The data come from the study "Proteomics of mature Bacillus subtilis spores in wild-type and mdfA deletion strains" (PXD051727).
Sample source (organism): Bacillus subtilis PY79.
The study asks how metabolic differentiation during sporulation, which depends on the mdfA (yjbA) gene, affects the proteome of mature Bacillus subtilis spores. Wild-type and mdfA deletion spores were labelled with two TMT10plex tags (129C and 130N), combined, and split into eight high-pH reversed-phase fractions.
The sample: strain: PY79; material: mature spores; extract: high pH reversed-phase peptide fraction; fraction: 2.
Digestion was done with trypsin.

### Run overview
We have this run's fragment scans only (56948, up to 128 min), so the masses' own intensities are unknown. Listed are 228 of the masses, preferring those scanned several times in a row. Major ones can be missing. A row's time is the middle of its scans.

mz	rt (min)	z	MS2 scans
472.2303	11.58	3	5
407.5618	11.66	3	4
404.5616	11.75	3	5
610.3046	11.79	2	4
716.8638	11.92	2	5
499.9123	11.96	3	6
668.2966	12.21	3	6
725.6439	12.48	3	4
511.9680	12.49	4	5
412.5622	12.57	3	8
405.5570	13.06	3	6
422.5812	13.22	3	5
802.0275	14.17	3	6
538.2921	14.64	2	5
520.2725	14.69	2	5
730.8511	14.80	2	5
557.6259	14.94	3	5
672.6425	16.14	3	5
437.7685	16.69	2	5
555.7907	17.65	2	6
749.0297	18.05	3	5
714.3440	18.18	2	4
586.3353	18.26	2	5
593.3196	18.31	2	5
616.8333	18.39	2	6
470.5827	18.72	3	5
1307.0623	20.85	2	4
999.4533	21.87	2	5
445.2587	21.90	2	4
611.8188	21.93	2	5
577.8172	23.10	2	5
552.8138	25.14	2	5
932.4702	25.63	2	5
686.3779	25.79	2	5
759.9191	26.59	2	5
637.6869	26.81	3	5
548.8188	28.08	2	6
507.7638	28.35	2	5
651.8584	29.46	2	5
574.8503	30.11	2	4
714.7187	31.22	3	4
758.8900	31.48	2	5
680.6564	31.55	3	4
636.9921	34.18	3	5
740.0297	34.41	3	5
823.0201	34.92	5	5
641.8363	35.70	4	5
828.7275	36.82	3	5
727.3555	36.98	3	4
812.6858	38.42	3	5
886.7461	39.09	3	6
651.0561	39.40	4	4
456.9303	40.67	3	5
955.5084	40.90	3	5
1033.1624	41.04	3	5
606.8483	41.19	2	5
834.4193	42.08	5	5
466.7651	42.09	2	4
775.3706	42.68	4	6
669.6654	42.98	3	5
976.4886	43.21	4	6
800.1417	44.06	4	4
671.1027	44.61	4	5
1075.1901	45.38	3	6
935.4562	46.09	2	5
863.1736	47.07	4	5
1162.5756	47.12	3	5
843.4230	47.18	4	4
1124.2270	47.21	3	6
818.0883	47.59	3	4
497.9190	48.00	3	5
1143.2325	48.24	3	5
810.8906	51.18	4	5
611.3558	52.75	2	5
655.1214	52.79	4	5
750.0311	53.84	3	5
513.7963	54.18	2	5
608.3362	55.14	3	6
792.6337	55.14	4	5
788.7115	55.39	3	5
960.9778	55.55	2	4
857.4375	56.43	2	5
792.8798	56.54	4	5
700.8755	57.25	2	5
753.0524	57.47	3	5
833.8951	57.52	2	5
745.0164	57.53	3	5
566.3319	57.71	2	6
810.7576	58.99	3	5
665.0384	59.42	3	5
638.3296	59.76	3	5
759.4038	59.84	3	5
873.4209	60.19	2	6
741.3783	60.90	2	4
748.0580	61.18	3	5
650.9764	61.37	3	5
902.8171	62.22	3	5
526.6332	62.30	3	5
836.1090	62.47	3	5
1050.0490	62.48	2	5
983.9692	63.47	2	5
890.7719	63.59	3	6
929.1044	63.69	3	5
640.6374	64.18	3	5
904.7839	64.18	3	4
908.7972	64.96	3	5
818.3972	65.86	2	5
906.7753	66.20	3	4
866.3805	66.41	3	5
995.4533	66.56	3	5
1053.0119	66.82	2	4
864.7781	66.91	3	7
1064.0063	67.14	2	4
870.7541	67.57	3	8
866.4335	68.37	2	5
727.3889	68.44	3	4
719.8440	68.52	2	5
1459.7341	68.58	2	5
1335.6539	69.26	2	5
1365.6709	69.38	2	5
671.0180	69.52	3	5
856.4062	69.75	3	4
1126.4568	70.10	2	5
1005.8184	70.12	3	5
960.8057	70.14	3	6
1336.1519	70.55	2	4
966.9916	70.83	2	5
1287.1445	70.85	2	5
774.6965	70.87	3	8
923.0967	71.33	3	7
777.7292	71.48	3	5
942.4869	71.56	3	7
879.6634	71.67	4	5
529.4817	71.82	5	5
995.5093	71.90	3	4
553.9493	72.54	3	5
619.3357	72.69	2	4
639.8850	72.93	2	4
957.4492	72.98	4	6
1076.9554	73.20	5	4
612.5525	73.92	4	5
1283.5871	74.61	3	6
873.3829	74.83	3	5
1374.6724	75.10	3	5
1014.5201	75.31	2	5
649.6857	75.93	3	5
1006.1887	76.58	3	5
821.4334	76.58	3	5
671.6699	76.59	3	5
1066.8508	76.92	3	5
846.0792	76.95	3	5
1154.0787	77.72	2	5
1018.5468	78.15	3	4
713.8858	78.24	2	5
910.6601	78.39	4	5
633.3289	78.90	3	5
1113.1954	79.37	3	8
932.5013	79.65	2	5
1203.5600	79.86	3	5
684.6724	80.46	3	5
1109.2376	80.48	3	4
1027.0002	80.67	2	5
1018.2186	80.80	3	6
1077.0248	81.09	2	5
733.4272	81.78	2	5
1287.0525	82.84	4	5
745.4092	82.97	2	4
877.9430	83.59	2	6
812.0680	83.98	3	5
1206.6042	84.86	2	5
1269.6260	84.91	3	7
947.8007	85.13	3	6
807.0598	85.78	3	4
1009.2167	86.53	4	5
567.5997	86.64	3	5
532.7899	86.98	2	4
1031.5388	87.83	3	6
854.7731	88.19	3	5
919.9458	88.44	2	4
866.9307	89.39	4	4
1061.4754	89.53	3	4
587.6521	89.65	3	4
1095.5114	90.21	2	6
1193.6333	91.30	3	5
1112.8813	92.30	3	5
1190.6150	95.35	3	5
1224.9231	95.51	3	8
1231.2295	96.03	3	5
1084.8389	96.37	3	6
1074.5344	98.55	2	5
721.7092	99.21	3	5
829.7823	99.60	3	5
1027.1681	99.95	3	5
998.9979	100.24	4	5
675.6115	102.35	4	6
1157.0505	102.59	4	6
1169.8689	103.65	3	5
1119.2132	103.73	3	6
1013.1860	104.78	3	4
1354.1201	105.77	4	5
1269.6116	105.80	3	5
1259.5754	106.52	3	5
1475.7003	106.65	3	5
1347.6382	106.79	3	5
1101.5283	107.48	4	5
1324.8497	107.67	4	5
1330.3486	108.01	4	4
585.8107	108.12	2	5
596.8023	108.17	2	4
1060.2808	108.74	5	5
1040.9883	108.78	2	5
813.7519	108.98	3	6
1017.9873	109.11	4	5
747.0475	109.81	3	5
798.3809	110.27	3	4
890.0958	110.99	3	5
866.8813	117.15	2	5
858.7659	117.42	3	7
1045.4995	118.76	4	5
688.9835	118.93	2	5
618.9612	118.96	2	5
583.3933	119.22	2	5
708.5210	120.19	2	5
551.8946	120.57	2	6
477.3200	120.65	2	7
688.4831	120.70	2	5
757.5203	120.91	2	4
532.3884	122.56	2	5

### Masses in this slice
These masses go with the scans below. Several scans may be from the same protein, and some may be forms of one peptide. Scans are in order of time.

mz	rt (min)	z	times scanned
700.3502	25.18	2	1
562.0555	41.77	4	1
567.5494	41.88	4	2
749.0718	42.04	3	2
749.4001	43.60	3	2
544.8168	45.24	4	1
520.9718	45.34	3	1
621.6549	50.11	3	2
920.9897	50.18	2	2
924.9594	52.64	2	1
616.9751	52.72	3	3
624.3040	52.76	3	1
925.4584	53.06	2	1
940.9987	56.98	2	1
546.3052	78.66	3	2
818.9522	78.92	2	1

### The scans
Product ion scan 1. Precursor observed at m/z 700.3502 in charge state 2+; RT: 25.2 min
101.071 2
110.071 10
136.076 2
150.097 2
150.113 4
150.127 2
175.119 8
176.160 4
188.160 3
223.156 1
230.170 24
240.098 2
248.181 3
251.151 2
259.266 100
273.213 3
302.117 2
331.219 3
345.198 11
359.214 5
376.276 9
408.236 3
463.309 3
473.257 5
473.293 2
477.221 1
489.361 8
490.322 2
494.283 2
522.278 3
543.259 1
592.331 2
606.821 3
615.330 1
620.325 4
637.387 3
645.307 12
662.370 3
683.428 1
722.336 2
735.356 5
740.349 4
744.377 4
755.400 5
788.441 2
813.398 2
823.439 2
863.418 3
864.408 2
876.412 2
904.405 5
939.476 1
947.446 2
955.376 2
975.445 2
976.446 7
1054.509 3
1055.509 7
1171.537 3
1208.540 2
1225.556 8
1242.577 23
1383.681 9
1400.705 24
Annotated peaks: 175.12: y1 +R, 755.40: y6, 1055.51: y9 +AND, 345.20: b1 +(tmt)-D, 645.31: b4 +AND, 744.38: b5 +V, 904.41: b6 +C(cam), 975.45: b7 +A, 408.24: y3-NH3, 876.41: a6, 947.45: a7, 110.07: imm(H), 230.17: tag ion
Potential peptides:
#1 (tmt)-DANDVC(cam)AHIR (prob. 99%)

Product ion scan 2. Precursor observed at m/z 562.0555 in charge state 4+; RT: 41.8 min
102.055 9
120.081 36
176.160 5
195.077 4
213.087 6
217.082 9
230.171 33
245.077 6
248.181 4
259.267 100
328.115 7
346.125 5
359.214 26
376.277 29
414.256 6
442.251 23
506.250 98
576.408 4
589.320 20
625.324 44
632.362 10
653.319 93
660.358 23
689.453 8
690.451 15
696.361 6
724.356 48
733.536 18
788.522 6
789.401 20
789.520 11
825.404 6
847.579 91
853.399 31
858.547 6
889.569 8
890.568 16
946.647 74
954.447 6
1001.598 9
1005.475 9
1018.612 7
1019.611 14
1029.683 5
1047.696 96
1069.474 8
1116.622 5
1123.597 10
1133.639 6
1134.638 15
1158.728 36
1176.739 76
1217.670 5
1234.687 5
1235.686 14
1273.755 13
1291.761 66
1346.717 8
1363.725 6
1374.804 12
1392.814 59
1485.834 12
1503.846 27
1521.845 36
Annotated peaks: 376.28: y1 +K(tmt), 733.54: y2 +K(tmt), 847.58: y3 +N, 946.65: y4 +V, 1047.70: y5 +T, 1176.74: y6 +E, 1291.76: y7 +D, 1392.81: y8 +T, 1521.85: y9 +E, 359.21: b1 +(tmt)-E, 506.25: b2 +M(ox), 653.32: b3 +F, 724.36: b4 +A, 853.40: b5 +E, 954.45: b6 +T, 1069.47: b7 +D, 1029.68: y5-H2O, 1158.73: y6-H2O, 1273.76: y7-H2O, 1374.80: y8-H2O, 1503.85: y9-H2O, 442.25: b2-CH4SO, 589.32: b3-CH4SO, 660.36: b4-CH4SO, 789.40: b5-CH4SO, 1005.48: b7-CH4SO, 625.32: a3, 696.36: a4, 825.40: a5, 217.08: internal-TD, 245.08: internal-DE, 328.12: internal-ETD-H2O, 346.13: internal-ETD, 102.06: imm(E), 120.08: imm(F), 230.17: tag ion
Potential peptides:
#1 (tmt)-EM(ox)FAETDETVNK(tmt)K(tmt) (prob. 99%)

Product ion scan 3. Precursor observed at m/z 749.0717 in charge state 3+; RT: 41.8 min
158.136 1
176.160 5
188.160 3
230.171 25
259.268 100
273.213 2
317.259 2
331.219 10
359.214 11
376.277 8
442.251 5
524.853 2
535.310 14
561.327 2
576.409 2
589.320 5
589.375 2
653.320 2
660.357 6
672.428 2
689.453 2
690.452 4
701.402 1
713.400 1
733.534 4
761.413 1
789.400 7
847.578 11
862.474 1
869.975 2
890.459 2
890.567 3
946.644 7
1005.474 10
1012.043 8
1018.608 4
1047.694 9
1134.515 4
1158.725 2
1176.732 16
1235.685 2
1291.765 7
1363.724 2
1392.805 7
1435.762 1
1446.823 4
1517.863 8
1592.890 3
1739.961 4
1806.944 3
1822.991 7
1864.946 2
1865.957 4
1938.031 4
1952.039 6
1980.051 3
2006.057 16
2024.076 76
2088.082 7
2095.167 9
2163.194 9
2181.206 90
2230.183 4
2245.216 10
The same neutral mass as scan 2, at another charge and at about the same time. Shared peaks include that scan's y1, y2, y3, y4, y5, y6, y7 and y8.
Annotated peaks: 376.28: y1 +K(tmt), 733.53: y2 +K(tmt), 847.58: y3 +N, 946.64: y4 +V, 1047.69: y5 +T, 1176.73: y6 +E, 1291.77: y7 +D, 1392.81: y8 +T, 1592.89: y10 +AE, 1739.96: y11 +F, 359.21: b1 +(tmt)-E, 653.32: b3 +M(ox)F, 1158.73: y6-H2O, 1822.99: y12-CH4SO, 442.25: b2-CH4SO, 589.32: b3-CH4SO, 660.36: b4-CH4SO, 789.40: b5-CH4SO, 1005.47: b7-CH4SO, 1134.52: b8-CH4SO, 331.22: a1, 2245.22: parent, 230.17: tag ion
Potential peptides:
#1 (tmt)-EM(ox)FAETDETVNK(tmt)K(tmt) (prob. 99%)

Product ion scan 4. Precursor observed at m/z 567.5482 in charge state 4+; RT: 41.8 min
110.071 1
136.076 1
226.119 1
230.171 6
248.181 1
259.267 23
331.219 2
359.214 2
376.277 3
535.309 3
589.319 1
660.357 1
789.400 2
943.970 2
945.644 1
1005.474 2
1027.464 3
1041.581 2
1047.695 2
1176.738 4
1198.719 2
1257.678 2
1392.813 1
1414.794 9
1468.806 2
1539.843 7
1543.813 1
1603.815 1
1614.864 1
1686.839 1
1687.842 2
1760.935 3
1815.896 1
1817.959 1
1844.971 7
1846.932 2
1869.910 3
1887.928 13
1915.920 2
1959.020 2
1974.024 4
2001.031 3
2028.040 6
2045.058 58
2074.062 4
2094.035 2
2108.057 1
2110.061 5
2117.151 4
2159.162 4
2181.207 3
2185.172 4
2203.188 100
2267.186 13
Annotated peaks: 376.28: y1 +K(tmt), 1047.70: y5, 1198.72: y6 +E(na), 1414.79: y8 +TD, 1614.86: y10 +AE, 359.21: b1 +(tmt)-E, 1844.97: y12-CH4SO, 589.32: b3-CH4SO, 660.36: b4-CH4SO, 789.40: b5-CH4SO, 1005.47: b7-CH4SO, 331.22: a1, 2267.19: parent, 230.17: tag ion
Potential peptides:
#1 (tmt)-EM(ox)FAETDETVNK(tmt)K(tmt) with a sodium ion in place of a proton (+21.982 Da) (unlocalised) (prob. 40%)
#2 other (prob. 60%)

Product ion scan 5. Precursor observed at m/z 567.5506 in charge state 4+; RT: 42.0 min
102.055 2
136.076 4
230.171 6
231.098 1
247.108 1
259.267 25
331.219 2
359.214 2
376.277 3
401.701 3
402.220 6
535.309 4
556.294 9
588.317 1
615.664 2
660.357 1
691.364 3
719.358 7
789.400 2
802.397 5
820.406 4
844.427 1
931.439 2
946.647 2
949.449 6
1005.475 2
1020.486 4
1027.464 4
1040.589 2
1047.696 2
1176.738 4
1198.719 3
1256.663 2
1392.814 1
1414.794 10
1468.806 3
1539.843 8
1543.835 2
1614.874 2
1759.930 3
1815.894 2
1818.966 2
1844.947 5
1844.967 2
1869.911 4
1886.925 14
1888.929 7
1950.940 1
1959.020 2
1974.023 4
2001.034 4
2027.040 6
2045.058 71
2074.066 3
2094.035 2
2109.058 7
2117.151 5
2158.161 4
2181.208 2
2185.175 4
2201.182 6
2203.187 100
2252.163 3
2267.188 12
Annotated peaks: 376.28: y1 +K(tmt), 946.65: y4 +VNK(tmt), 1047.70: y5 +T, 1198.72: y6 +E(na), 1414.79: y8 +TD, 1543.84: y9 +E, 1614.87: y10 +A, 359.21: b1 +(tmt)-E, 660.36: b4-CH4SO, 789.40: b5-CH4SO, 1005.48: b7-CH4SO, 331.22: a1, 2267.19: parent, 102.06: imm(E), 230.17: tag ion
Potential peptides:
#1 (tmt)-EM(ox)FAETDETVNK(tmt)K(tmt) plus a sodium ion in place of a proton (+21.982 Da), site not determined (prob. 40%)
#2 other (prob. 60%)

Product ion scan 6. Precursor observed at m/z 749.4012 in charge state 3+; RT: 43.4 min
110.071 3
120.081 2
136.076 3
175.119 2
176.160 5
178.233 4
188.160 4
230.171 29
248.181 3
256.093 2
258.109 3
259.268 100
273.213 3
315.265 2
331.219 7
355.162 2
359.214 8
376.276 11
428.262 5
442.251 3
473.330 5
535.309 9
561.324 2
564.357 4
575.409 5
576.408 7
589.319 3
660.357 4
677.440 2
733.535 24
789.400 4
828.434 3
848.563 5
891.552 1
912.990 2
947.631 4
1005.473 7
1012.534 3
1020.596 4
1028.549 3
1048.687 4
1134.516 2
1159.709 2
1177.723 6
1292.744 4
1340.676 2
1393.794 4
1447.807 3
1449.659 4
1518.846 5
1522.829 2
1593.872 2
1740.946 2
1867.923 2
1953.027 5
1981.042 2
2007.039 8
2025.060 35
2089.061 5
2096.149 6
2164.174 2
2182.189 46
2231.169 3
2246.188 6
Relative to scan 3, this peptide measures about 0.99 Da heavier. The peaks in common include scan 3's b1, y1 and y2. Shifted by that mass: scan 3's y3 to 848.56, y4 to 947.63, y5 to 1048.69, y6 to 1177.72, y7 to 1292.74.
Annotated peaks: 376.28: y1 +K(tmt), 733.54: y2 +K(tmt), 848.56: y3 +N(deam), 947.63: y4 +V, 1048.69: y5 +T, 1177.72: y6 +E, 1292.74: y7 +D, 1393.79: y8 +T, 1522.83: y9 +E, 1593.87: y10 +A, 1740.95: y11 +F, 359.21: b1 +(tmt)-E, 1159.71: y6-H2O, 442.25: b2-CH4SO, 589.32: b3-CH4SO, 660.36: b4-CH4SO, 789.40: b5-CH4SO, 1005.47: b7-CH4SO, 1134.52: b8-CH4SO, 1449.66: b11-CH4SO, 331.22: a1, 2246.19: parent, 120.08: imm(F), 230.17: tag ion
Potential peptides:
#1 (tmt)-EM(ox)FAETDETVN(deam)K(tmt)K(tmt) (prob. 99%)

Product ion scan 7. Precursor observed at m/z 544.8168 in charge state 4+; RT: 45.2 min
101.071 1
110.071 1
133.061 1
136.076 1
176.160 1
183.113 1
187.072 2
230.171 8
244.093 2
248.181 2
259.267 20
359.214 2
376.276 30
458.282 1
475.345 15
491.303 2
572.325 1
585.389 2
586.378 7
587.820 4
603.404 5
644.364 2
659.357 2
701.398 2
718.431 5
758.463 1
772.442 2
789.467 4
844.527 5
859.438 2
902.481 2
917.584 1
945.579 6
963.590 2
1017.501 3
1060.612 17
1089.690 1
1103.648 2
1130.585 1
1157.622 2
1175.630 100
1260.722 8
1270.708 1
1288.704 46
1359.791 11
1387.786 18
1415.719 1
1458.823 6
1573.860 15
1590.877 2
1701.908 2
Annotated peaks: 376.28: y1 +K(tmt), 475.35: y2 +V, 603.40: y3 +Q, 718.43: y4 +D, 789.47: y5 +A, 359.21: b1 +(tmt)-E, 844.53: b4 +AGK(tmt), 945.58: b5 +T, 1060.61: b6 +N(deam), 1175.63: b7 +D, 1387.79: b9 +LV, 1458.82: b10 +A, 1573.86: b11 +D, 1701.91: b12 +Q, 585.39: y3-H2O, 586.38: y3-NH3, 701.40: y4-NH3, 772.44: y5-NH3, 1157.62: b7-H2O, 1270.71: b8-H2O, 917.58: a5, 1359.79: a9, 187.07: internal-AD, 244.09: internal-DQ, 101.07: imm(Q), 230.17: tag ion
Potential peptides:
#1 (tmt)-EAGK(tmt)TN(deam)DLVADQVK(tmt) (prob. 98%)

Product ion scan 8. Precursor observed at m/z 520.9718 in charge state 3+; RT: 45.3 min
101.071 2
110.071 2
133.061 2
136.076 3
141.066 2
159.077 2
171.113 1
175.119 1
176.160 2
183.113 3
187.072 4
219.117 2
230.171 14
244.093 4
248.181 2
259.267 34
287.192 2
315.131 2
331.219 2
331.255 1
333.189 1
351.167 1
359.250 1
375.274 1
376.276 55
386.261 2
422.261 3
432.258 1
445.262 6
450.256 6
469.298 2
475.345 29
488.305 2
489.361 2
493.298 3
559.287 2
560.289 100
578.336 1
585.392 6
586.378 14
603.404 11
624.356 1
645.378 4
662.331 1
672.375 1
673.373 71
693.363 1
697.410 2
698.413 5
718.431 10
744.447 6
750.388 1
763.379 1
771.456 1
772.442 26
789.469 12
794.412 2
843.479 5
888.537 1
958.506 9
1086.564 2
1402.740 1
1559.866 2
Against scan 7, the neutral mass is about 615.34 Da lighter. Shared peaks include that scan's y1, y2, y3, y4 and y5. Shifted by that mass: scan 7's b6 to 445.26 (b2 here), b7 to 560.29 (b3 here), b9 to 772.44 (b5 here), b10 to 843.48 (b6 here), b11 to 958.51 (b7 here).
Annotated peaks: 376.28: y1 +K(tmt), 475.35: y2 +V, 603.40: y3 +Q, 718.43: y4 +D, 789.47: y5 +A, 888.54: y6 +V, 331.22: b1 +(tmt)-T, 445.26: b2 +N, 560.29: b3 +D, 673.37: b4 +L, 772.44: b5 +V, 843.48: b6 +A, 958.51: b7 +D, 1086.56: b8 +Q, 359.25: y1-NH3, 585.39: y3-H2O, 586.38: y3-NH3, 771.46: y5-H2O, 645.38: a4, 744.45: a5, 159.08: internal-AD-CO, 171.11: internal-VA, 187.07: internal-AD, 244.09: internal-DQ, 315.13: internal-ADQ, 101.07: imm(Q), 230.17: tag ion
Potential peptides:
#1 (tmt)-TNDLVADQVK(tmt) (prob. 99%)

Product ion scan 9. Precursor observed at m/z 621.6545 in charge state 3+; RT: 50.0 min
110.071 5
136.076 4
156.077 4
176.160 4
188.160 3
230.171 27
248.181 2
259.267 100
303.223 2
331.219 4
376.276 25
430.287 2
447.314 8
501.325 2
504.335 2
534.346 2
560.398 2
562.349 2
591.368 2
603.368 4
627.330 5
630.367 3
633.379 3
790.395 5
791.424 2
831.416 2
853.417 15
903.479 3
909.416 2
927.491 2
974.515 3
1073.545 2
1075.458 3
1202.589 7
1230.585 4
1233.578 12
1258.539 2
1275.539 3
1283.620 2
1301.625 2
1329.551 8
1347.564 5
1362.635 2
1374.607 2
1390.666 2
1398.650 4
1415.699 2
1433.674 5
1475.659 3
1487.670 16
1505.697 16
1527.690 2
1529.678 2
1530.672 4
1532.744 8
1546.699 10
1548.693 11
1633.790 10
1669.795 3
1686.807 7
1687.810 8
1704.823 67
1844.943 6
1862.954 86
Annotated peaks: 376.28: y1 +K(tmt), 633.38: y4 +AAD, 1362.64: y10, 1433.67: y11 +A, 1532.74: y12 +V, 331.22: b1 +(tmt)-T, 430.29: b2 +V, 501.33: b3 +A, 630.37: b4 +E, 1230.59: b9, 1301.63: b10 +A, 1283.62: b10-H2O, 303.22: a1, 1202.59: a9, 1862.95: parent, 230.17: tag ion
Potential peptides:
#1 (tmt)-TVAESFSQEAADK(tmt) with a sodium ion in place of a proton (+21.982 Da); the site is not settled (prob. 75%)
#2 other (prob. 25%)

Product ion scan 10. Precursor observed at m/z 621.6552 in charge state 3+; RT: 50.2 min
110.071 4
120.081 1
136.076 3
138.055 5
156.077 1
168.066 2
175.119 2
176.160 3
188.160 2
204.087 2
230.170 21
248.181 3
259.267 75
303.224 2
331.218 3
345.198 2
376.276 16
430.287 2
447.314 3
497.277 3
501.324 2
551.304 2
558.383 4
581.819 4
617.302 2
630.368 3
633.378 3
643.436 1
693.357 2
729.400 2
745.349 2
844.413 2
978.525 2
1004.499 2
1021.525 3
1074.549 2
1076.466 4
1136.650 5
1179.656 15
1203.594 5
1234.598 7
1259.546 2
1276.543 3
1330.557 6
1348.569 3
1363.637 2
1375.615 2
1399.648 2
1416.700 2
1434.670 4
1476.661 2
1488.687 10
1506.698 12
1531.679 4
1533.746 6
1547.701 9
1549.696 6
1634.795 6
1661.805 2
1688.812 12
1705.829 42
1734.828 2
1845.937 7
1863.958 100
Annotated peaks: 376.28: y1 +K(tmt), 633.38: y4 +AAD, 617.30: y9++, 331.22: b1 +(tmt)-T, 430.29: b2 +V, 501.32: b3 +A, 630.37: b4 +E, 303.22: a1, 120.08: imm(F), 230.17: tag ion
Potential peptides:
#1 (tmt)-TVAESFSQEAADK(tmt) plus a sodium ion in place of a proton (+21.982 Da), site not determined (prob. 40%)
#2 other (prob. 60%)

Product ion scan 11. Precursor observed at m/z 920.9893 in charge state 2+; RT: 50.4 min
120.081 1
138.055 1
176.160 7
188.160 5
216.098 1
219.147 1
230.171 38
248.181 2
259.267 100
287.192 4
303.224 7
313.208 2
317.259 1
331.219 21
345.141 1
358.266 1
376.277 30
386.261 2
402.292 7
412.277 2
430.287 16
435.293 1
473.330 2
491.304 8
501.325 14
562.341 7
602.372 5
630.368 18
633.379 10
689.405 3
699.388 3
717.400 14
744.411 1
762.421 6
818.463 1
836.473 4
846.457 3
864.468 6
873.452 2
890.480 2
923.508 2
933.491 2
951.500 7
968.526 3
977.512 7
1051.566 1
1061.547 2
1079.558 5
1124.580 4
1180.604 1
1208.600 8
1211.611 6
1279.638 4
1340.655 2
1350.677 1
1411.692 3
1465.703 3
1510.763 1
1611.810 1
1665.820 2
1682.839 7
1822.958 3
Annotated peaks: 376.28: y1 +K(tmt), 491.30: y2 +D, 562.34: y3 +A, 633.38: y4 +A, 762.42: y5 +E, 890.48: y6 +Q, 977.51: y7 +S, 1124.58: y8 +F, 1211.61: y9 +S, 1340.66: y10 +E, 1411.69: y11 +A, 1510.76: y12 +V, 331.22: b1 +(tmt)-T, 430.29: b2 +V, 501.33: b3 +A, 630.37: b4 +E, 717.40: b5 +S, 864.47: b6 +F, 951.50: b7 +S, 1079.56: b8 +Q, 1208.60: b9 +E, 1279.64: b10 +A, 1350.68: b11 +A, 1465.70: b12 +D, 358.27: y1-H2O, 744.41: y5-H2O, 873.45: y6-NH3, 412.28: b2-H2O, 699.39: b5-H2O, 846.46: b6-H2O, 933.49: b7-H2O, 1061.55: b8-H2O, 303.22: a1, 402.29: a2, 473.33: a3, 602.37: a4, 689.41: a5, 836.47: a6, 923.51: a7, 1051.57: a8, 1180.60: a9, 216.10: internal-SQ, 345.14: internal-SQE, 120.08: imm(F), 230.17: tag ion
Potential peptides:
#1 (tmt)-TVAESFSQEAADK(tmt) (prob. 99%)

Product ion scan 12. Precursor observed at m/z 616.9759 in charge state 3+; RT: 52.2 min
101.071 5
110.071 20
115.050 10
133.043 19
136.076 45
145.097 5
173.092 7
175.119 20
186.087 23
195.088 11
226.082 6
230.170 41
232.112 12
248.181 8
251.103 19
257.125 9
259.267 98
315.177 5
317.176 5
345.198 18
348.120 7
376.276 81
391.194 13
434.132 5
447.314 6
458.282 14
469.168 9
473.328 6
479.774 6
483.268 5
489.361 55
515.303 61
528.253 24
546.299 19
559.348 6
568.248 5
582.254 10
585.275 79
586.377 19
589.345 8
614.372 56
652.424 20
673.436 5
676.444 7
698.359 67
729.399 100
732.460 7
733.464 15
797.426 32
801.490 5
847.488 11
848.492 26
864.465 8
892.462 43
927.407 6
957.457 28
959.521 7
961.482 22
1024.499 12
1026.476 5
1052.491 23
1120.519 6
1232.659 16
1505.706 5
Annotated peaks: 175.12: y1 +R, 391.19: y3 +SE, 528.25: y4 +H, 585.28: y5 +G, 698.36: y6 +I, 797.43: y7 +V, 957.46: y8 +C(cam), 1120.52: y9 +Y, 345.20: b1 +(tmt)-D, 458.28: b2 +L, 515.30: b3 +G, 614.37: b4 +V, 729.40: b5 +D, 892.46: b6 +Y, 1052.49: b7 +C(cam), 568.25: y5-NH3, 586.38: a4, 864.47: a6, 1024.50: a7, 195.09: internal-GH, 110.07: imm(H), 133.04: imm(C(cam)), 136.08: imm(Y), 230.17: tag ion
Potential peptides:
#1 (tmt)-DLGVDYC(cam)VIGHSER (prob. 99%)

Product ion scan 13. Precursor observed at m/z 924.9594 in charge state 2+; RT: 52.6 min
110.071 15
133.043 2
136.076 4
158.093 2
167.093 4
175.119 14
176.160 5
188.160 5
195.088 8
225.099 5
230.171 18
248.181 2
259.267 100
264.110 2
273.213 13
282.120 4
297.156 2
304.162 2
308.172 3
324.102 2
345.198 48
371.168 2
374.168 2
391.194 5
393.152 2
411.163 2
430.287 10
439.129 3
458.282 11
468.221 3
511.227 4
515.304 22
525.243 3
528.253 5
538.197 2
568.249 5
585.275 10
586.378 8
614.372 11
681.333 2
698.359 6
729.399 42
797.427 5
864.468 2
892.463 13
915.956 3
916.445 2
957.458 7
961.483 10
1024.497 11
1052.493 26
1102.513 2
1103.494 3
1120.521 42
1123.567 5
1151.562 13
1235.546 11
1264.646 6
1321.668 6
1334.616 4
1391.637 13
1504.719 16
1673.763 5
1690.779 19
The same neutral mass as scan 12, at another charge and at about the same time. The peaks in common include scan 12's y1, y3, y4, y5, y6, y7, y8 and y9.
Annotated peaks: 175.12: y1 +R, 304.16: y2 +E, 391.19: y3 +S, 528.25: y4 +H, 585.28: y5 +G, 698.36: y6 +I, 797.43: y7 +V, 957.46: y8 +C(cam), 1120.52: y9 +Y, 1235.55: y10 +D, 1334.62: y11 +V, 1391.64: y12 +G, 1504.72: y13 +L, 345.20: b1 +(tmt)-D, 458.28: b2 +L, 515.30: b3 +G, 614.37: b4 +V, 729.40: b5 +D, 892.46: b6 +Y, 1052.49: b7 +C(cam), 1151.56: b8 +V, 1264.65: b9 +I, 1321.67: b10 +G, 158.09: y1-NH3, 374.17: y3-NH3, 511.23: y4-NH3, 568.25: y5-NH3, 681.33: y6-NH3, 1102.51: y9-H2O, 1103.49: y9-NH3, 430.29: a2, 586.38: a4, 864.47: a6, 1024.50: a7, 1123.57: a8, 915.96: parent-H2O++, 916.45: parent-NH3++, 167.09: internal-GH-CO, 195.09: internal-GH, 225.10: internal-HS, 264.11: internal-GHS-H2O, 282.12: internal-GHS, 308.17: internal-IGH, 324.10: internal-YC(cam), 411.16: internal-GHSE, 439.13: internal-DYC(cam), 538.20: internal-VDYC(cam), 110.07: imm(H), 133.04: imm(C(cam)), 136.08: imm(Y), 230.17: tag ion
Potential peptides:
#1 (tmt)-DLGVDYC(cam)VIGHSER (prob. 99%)

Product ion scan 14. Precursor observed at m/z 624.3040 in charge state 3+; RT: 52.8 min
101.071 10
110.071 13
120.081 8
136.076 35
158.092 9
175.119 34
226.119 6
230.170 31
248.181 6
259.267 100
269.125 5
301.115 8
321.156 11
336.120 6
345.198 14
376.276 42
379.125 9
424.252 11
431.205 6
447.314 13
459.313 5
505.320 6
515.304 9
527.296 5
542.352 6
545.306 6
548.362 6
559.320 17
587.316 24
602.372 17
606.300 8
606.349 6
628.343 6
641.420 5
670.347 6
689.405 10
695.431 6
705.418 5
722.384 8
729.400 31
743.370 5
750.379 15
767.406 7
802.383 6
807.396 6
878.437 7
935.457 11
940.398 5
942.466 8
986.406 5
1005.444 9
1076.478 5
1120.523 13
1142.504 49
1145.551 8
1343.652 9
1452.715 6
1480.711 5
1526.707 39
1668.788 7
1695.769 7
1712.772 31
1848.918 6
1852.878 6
Annotated peaks: 175.12: y1 +R, 1120.52: y9, 1526.71: y13, 345.20: b1 +(tmt)-D, 515.30: b3 +LG, 1343.65: b10, 1480.71: b11 +H, 158.09: y1-NH3, 1452.72: a11, 110.07: imm(H), 136.08: imm(Y), 230.17: tag ion
Potential peptides:
#1 (tmt)-DLGVDYC(cam)VIGHSER with a sodium ion in place of a proton (+21.982 Da) (unlocalised) (prob. 30%)
#2 other (prob. 70%)

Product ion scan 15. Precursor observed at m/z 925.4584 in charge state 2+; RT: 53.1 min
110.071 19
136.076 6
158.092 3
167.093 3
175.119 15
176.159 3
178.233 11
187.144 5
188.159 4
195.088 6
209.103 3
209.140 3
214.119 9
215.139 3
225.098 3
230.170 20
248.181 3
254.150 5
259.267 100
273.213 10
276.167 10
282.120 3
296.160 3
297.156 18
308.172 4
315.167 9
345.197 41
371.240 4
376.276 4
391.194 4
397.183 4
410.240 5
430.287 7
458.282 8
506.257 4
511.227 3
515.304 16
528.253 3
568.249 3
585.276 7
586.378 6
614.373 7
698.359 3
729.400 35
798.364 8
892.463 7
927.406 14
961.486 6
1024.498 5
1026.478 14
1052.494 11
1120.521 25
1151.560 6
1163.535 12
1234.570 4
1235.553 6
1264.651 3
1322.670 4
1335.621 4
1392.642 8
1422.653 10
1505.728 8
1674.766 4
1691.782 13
Annotated peaks: 175.12: y1 +R, 391.19: y3 +SE, 528.25: y4 +H, 585.28: y5 +G, 698.36: y6 +I, 1120.52: y9 +YC(cam)V, 1235.55: y10 +D, 345.20: b1 +(tmt)-D, 458.28: b2 +L, 515.30: b3 +G, 614.37: b4 +V, 729.40: b5 +D, 892.46: b6 +Y, 1052.49: b7 +C(cam), 1151.56: b8 +V, 1264.65: b9 +I, 158.09: y1-NH3, 511.23: y4-NH3, 568.25: y5-NH3, 430.29: a2, 586.38: a4, 1024.50: a7, 282.12: internal-GHS, 308.17: internal-IGH, 110.07: imm(H), 136.08: imm(Y), 230.17: tag ion
Potential peptides:
#1 (tmt)-DLGVDYC(cam)VIGHSER isolated at M+1 (prob. 99%)

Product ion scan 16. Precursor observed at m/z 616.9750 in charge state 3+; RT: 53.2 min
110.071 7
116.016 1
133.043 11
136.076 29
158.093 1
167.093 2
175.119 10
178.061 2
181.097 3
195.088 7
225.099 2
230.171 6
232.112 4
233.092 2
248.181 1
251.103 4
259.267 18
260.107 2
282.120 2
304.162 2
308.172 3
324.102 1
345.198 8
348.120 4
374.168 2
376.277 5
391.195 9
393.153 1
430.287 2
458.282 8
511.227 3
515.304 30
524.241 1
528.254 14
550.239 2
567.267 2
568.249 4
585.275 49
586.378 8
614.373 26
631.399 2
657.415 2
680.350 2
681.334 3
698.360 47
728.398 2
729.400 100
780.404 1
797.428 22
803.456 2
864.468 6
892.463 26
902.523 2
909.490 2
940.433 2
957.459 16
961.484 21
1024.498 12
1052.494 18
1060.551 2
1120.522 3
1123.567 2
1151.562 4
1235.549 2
The same neutral mass as scan 13, in a different charge state. The peaks in common include that scan's y3, y4, y5, y6, y7, y8, y9 and y10.
Annotated peaks: 175.12: y1 +R, 304.16: y2 +E, 391.20: y3 +S, 528.25: y4 +H, 585.28: y5 +G, 698.36: y6 +I, 797.43: y7 +V, 957.46: y8 +C(cam), 1120.52: y9 +Y, 1235.55: y10 +D, 345.20: b1 +(tmt)-D, 458.28: b2 +L, 515.30: b3 +G, 614.37: b4 +V, 729.40: b5 +D, 892.46: b6 +Y, 1052.49: b7 +C(cam), 1151.56: b8 +V, 158.09: y1-NH3, 374.17: y3-NH3, 511.23: y4-NH3, 567.27: y5-H2O, 568.25: y5-NH3, 680.35: y6-H2O, 681.33: y6-NH3, 780.40: y7-NH3, 940.43: y8-NH3, 430.29: a2, 586.38: a4, 864.47: a6, 1024.50: a7, 1123.57: a8, 167.09: internal-GH-CO, 195.09: internal-GH, 225.10: internal-HS, 232.11: internal-C(cam)V-CO, 260.11: internal-C(cam)V, 282.12: internal-GHS, 308.17: internal-IGH, 324.10: internal-YC(cam), 110.07: imm(H), 133.04: imm(C(cam)), 136.08: imm(Y), 230.17: tag ion
Potential peptides:
#1 (tmt)-DLGVDYC(cam)VIGHSER (prob. 99%)

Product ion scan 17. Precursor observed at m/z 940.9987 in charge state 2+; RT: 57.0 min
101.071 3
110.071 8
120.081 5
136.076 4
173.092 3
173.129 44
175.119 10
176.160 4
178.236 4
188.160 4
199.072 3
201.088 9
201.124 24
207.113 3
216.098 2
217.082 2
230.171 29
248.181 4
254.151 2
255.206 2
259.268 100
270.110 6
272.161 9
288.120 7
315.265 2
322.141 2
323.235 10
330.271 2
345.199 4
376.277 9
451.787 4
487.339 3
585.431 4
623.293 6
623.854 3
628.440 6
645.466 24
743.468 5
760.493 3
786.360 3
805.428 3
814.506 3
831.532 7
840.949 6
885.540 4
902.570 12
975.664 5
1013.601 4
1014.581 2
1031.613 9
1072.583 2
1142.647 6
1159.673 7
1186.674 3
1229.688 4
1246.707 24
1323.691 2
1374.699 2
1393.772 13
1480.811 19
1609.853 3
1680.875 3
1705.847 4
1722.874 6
Annotated peaks: 175.12: y1 +R, 645.47: y3 +K(tmt)L, 760.49: y4 +D, 831.53: y5 +A, 902.57: y6 +A, 1031.61: y7 +E, 1159.67: y8 +Q, 1246.71: y9 +S, 623.85: y9++, 1393.77: y10 +F, 1480.81: y11 +S, 1609.85: y12 +E, 805.43: y12++, 1680.88: y13 +A, 840.95: y13++, 201.12: b2 +TV, 272.16: b3 +A, 628.44: y3-NH3, 743.47: y4-NH3, 814.51: y5-NH3, 885.54: y6-NH3, 1013.60: y7-H2O, 1014.58: y7-NH3, 1142.65: y8-NH3, 1229.69: y9-NH3, 254.15: b3-H2O, 173.13: a2, 173.09: internal-AE-CO, 199.07: internal-ES-H2O, 201.09: internal-AE, 216.10: internal-SQ, 217.08: internal-ES, 270.11: internal-AES-H2O, 288.12: internal-AES, 322.14: internal-SFS, 101.07: imm(Q), 120.08: imm(F), 230.17: tag ion
Potential peptides:
#1 TVAESFSQEAADK(tmt)LR (prob. 99%)

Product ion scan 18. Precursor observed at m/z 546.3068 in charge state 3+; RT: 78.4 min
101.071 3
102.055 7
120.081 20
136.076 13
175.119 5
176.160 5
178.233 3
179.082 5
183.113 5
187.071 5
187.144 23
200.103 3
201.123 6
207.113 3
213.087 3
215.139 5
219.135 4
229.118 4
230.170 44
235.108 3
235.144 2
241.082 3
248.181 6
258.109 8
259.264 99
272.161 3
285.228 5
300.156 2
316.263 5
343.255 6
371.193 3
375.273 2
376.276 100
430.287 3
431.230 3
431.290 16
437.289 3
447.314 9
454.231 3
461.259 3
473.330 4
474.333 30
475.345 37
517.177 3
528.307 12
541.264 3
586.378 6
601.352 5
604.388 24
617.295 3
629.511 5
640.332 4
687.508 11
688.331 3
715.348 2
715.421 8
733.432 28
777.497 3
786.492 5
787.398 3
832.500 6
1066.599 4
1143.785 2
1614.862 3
Annotated peaks: 376.28: y1 +K(tmt), 475.35: y2 +V, 604.39: y3 +E, 733.43: y4 +E, 832.50: y5 +V, 1066.60: y7 +SF, 215.14: b2 +TL, 272.16: b3 +G, 586.38: y3-H2O, 715.42: y4-H2O, 454.23: b5-H2O, 640.33: b7-H2O, 787.40: b8-H2O, 187.14: a2, 187.07: internal-GE, 201.12: internal-VE-CO, 207.11: internal-SF-CO, 229.12: internal-VE, 235.11: internal-SF, 258.11: internal-GEA, 300.16: internal-LGE, 371.19: internal-LGEA, 102.06: imm(E), 120.08: imm(F), 230.17: tag ion
Potential peptides:
#1 TLGEAVSFVEEVK(tmt) (prob. 99%)

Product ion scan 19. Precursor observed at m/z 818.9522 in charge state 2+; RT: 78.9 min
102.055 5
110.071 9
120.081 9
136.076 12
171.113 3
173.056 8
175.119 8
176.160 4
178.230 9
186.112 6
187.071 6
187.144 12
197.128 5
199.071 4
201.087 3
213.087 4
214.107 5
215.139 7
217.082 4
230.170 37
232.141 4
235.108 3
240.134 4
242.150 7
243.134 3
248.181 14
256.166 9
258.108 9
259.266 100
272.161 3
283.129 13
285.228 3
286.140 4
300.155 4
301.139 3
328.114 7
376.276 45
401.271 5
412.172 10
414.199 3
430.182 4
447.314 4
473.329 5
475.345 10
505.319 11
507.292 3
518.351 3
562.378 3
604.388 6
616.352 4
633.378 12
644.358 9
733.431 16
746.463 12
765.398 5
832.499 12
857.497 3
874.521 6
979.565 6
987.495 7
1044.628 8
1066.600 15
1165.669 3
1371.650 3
The same neutral mass as scan 18, in a different charge state. Shared peaks include scan 18's b2, b3, y1, y2, y3, y4, y5 and y7.
Annotated peaks: 376.28: y1 +K(tmt), 475.35: y2 +V, 604.39: y3 +E, 733.43: y4 +E, 832.50: y5 +V, 979.57: y6 +F, 1066.60: y7 +S, 1165.67: y8 +V, 215.14: b2 +TL, 272.16: b3 +G, 197.13: b2-H2O, 187.14: a2, 258.11: internal-GEA, 300.16: internal-LGE, 102.06: imm(E), 120.08: imm(F), 230.17: tag ion
Potential peptides:
#1 TLGEAVSFVEEVK(tmt) (prob. 99%)

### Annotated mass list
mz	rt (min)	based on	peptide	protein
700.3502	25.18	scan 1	(tmt)-DANDVC(cam)AHIR	tpiA
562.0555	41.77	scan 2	(tmt)-EM(ox)FAETDETVNK(tmt)K(tmt)	tpiA
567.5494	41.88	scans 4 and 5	(tmt)-EM(ox)FAETDETVNK(tmt)K(tmt) with a sodium ion in place of a proton (+21.982 Da) (unlocalised) (only a guess)	tpiA, if the peptide is right
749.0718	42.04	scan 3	(tmt)-EM(ox)FAETDETVNK(tmt)K(tmt)	tpiA
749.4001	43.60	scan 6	(tmt)-EM(ox)FAETDETVN(deam)K(tmt)K(tmt)	tpiA
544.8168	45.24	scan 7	(tmt)-EAGK(tmt)TN(deam)DLVADQVK(tmt)	tpiA
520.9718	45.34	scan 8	(tmt)-TNDLVADQVK(tmt)	tpiA
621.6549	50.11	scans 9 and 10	(tmt)-TVAESFSQEAADK(tmt) with a sodium ion in place of a proton (+21.982 Da); the site is not settled (uncertain)	tpiA, if the peptide is right
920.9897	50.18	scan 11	(tmt)-TVAESFSQEAADK(tmt)	tpiA
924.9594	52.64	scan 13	(tmt)-DLGVDYC(cam)VIGHSER	tpiA
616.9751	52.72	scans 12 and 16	(tmt)-DLGVDYC(cam)VIGHSER	tpiA
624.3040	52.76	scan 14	(tmt)-DLGVDYC(cam)VIGHSER and a sodium ion in place of a proton (+21.982 Da), position not fixed by the fragments (only a guess)	tpiA, if the peptide is right
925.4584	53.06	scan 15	(tmt)-DLGVDYC(cam)VIGHSER isolated at M+1	tpiA
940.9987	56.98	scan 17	TVAESFSQEAADK(tmt)LR	tpiA
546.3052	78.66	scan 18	TLGEAVSFVEEVK(tmt)	tpiA
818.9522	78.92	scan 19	TLGEAVSFVEEVK(tmt)	tpiA

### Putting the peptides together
- Scans 1, 2, 3, 6, 7, 8, 11, 12, 13, 15, 16, 17, 18 and 19: 8 peptides of Triosephosphate isomerase (tpiA, P27876). These scans cover residues 15-27, 85-98, 100-112, 135-148, 182-191 and 193-207 of its 253 residues. Scans 4, 5, 9, 10 and 14 may belong here too.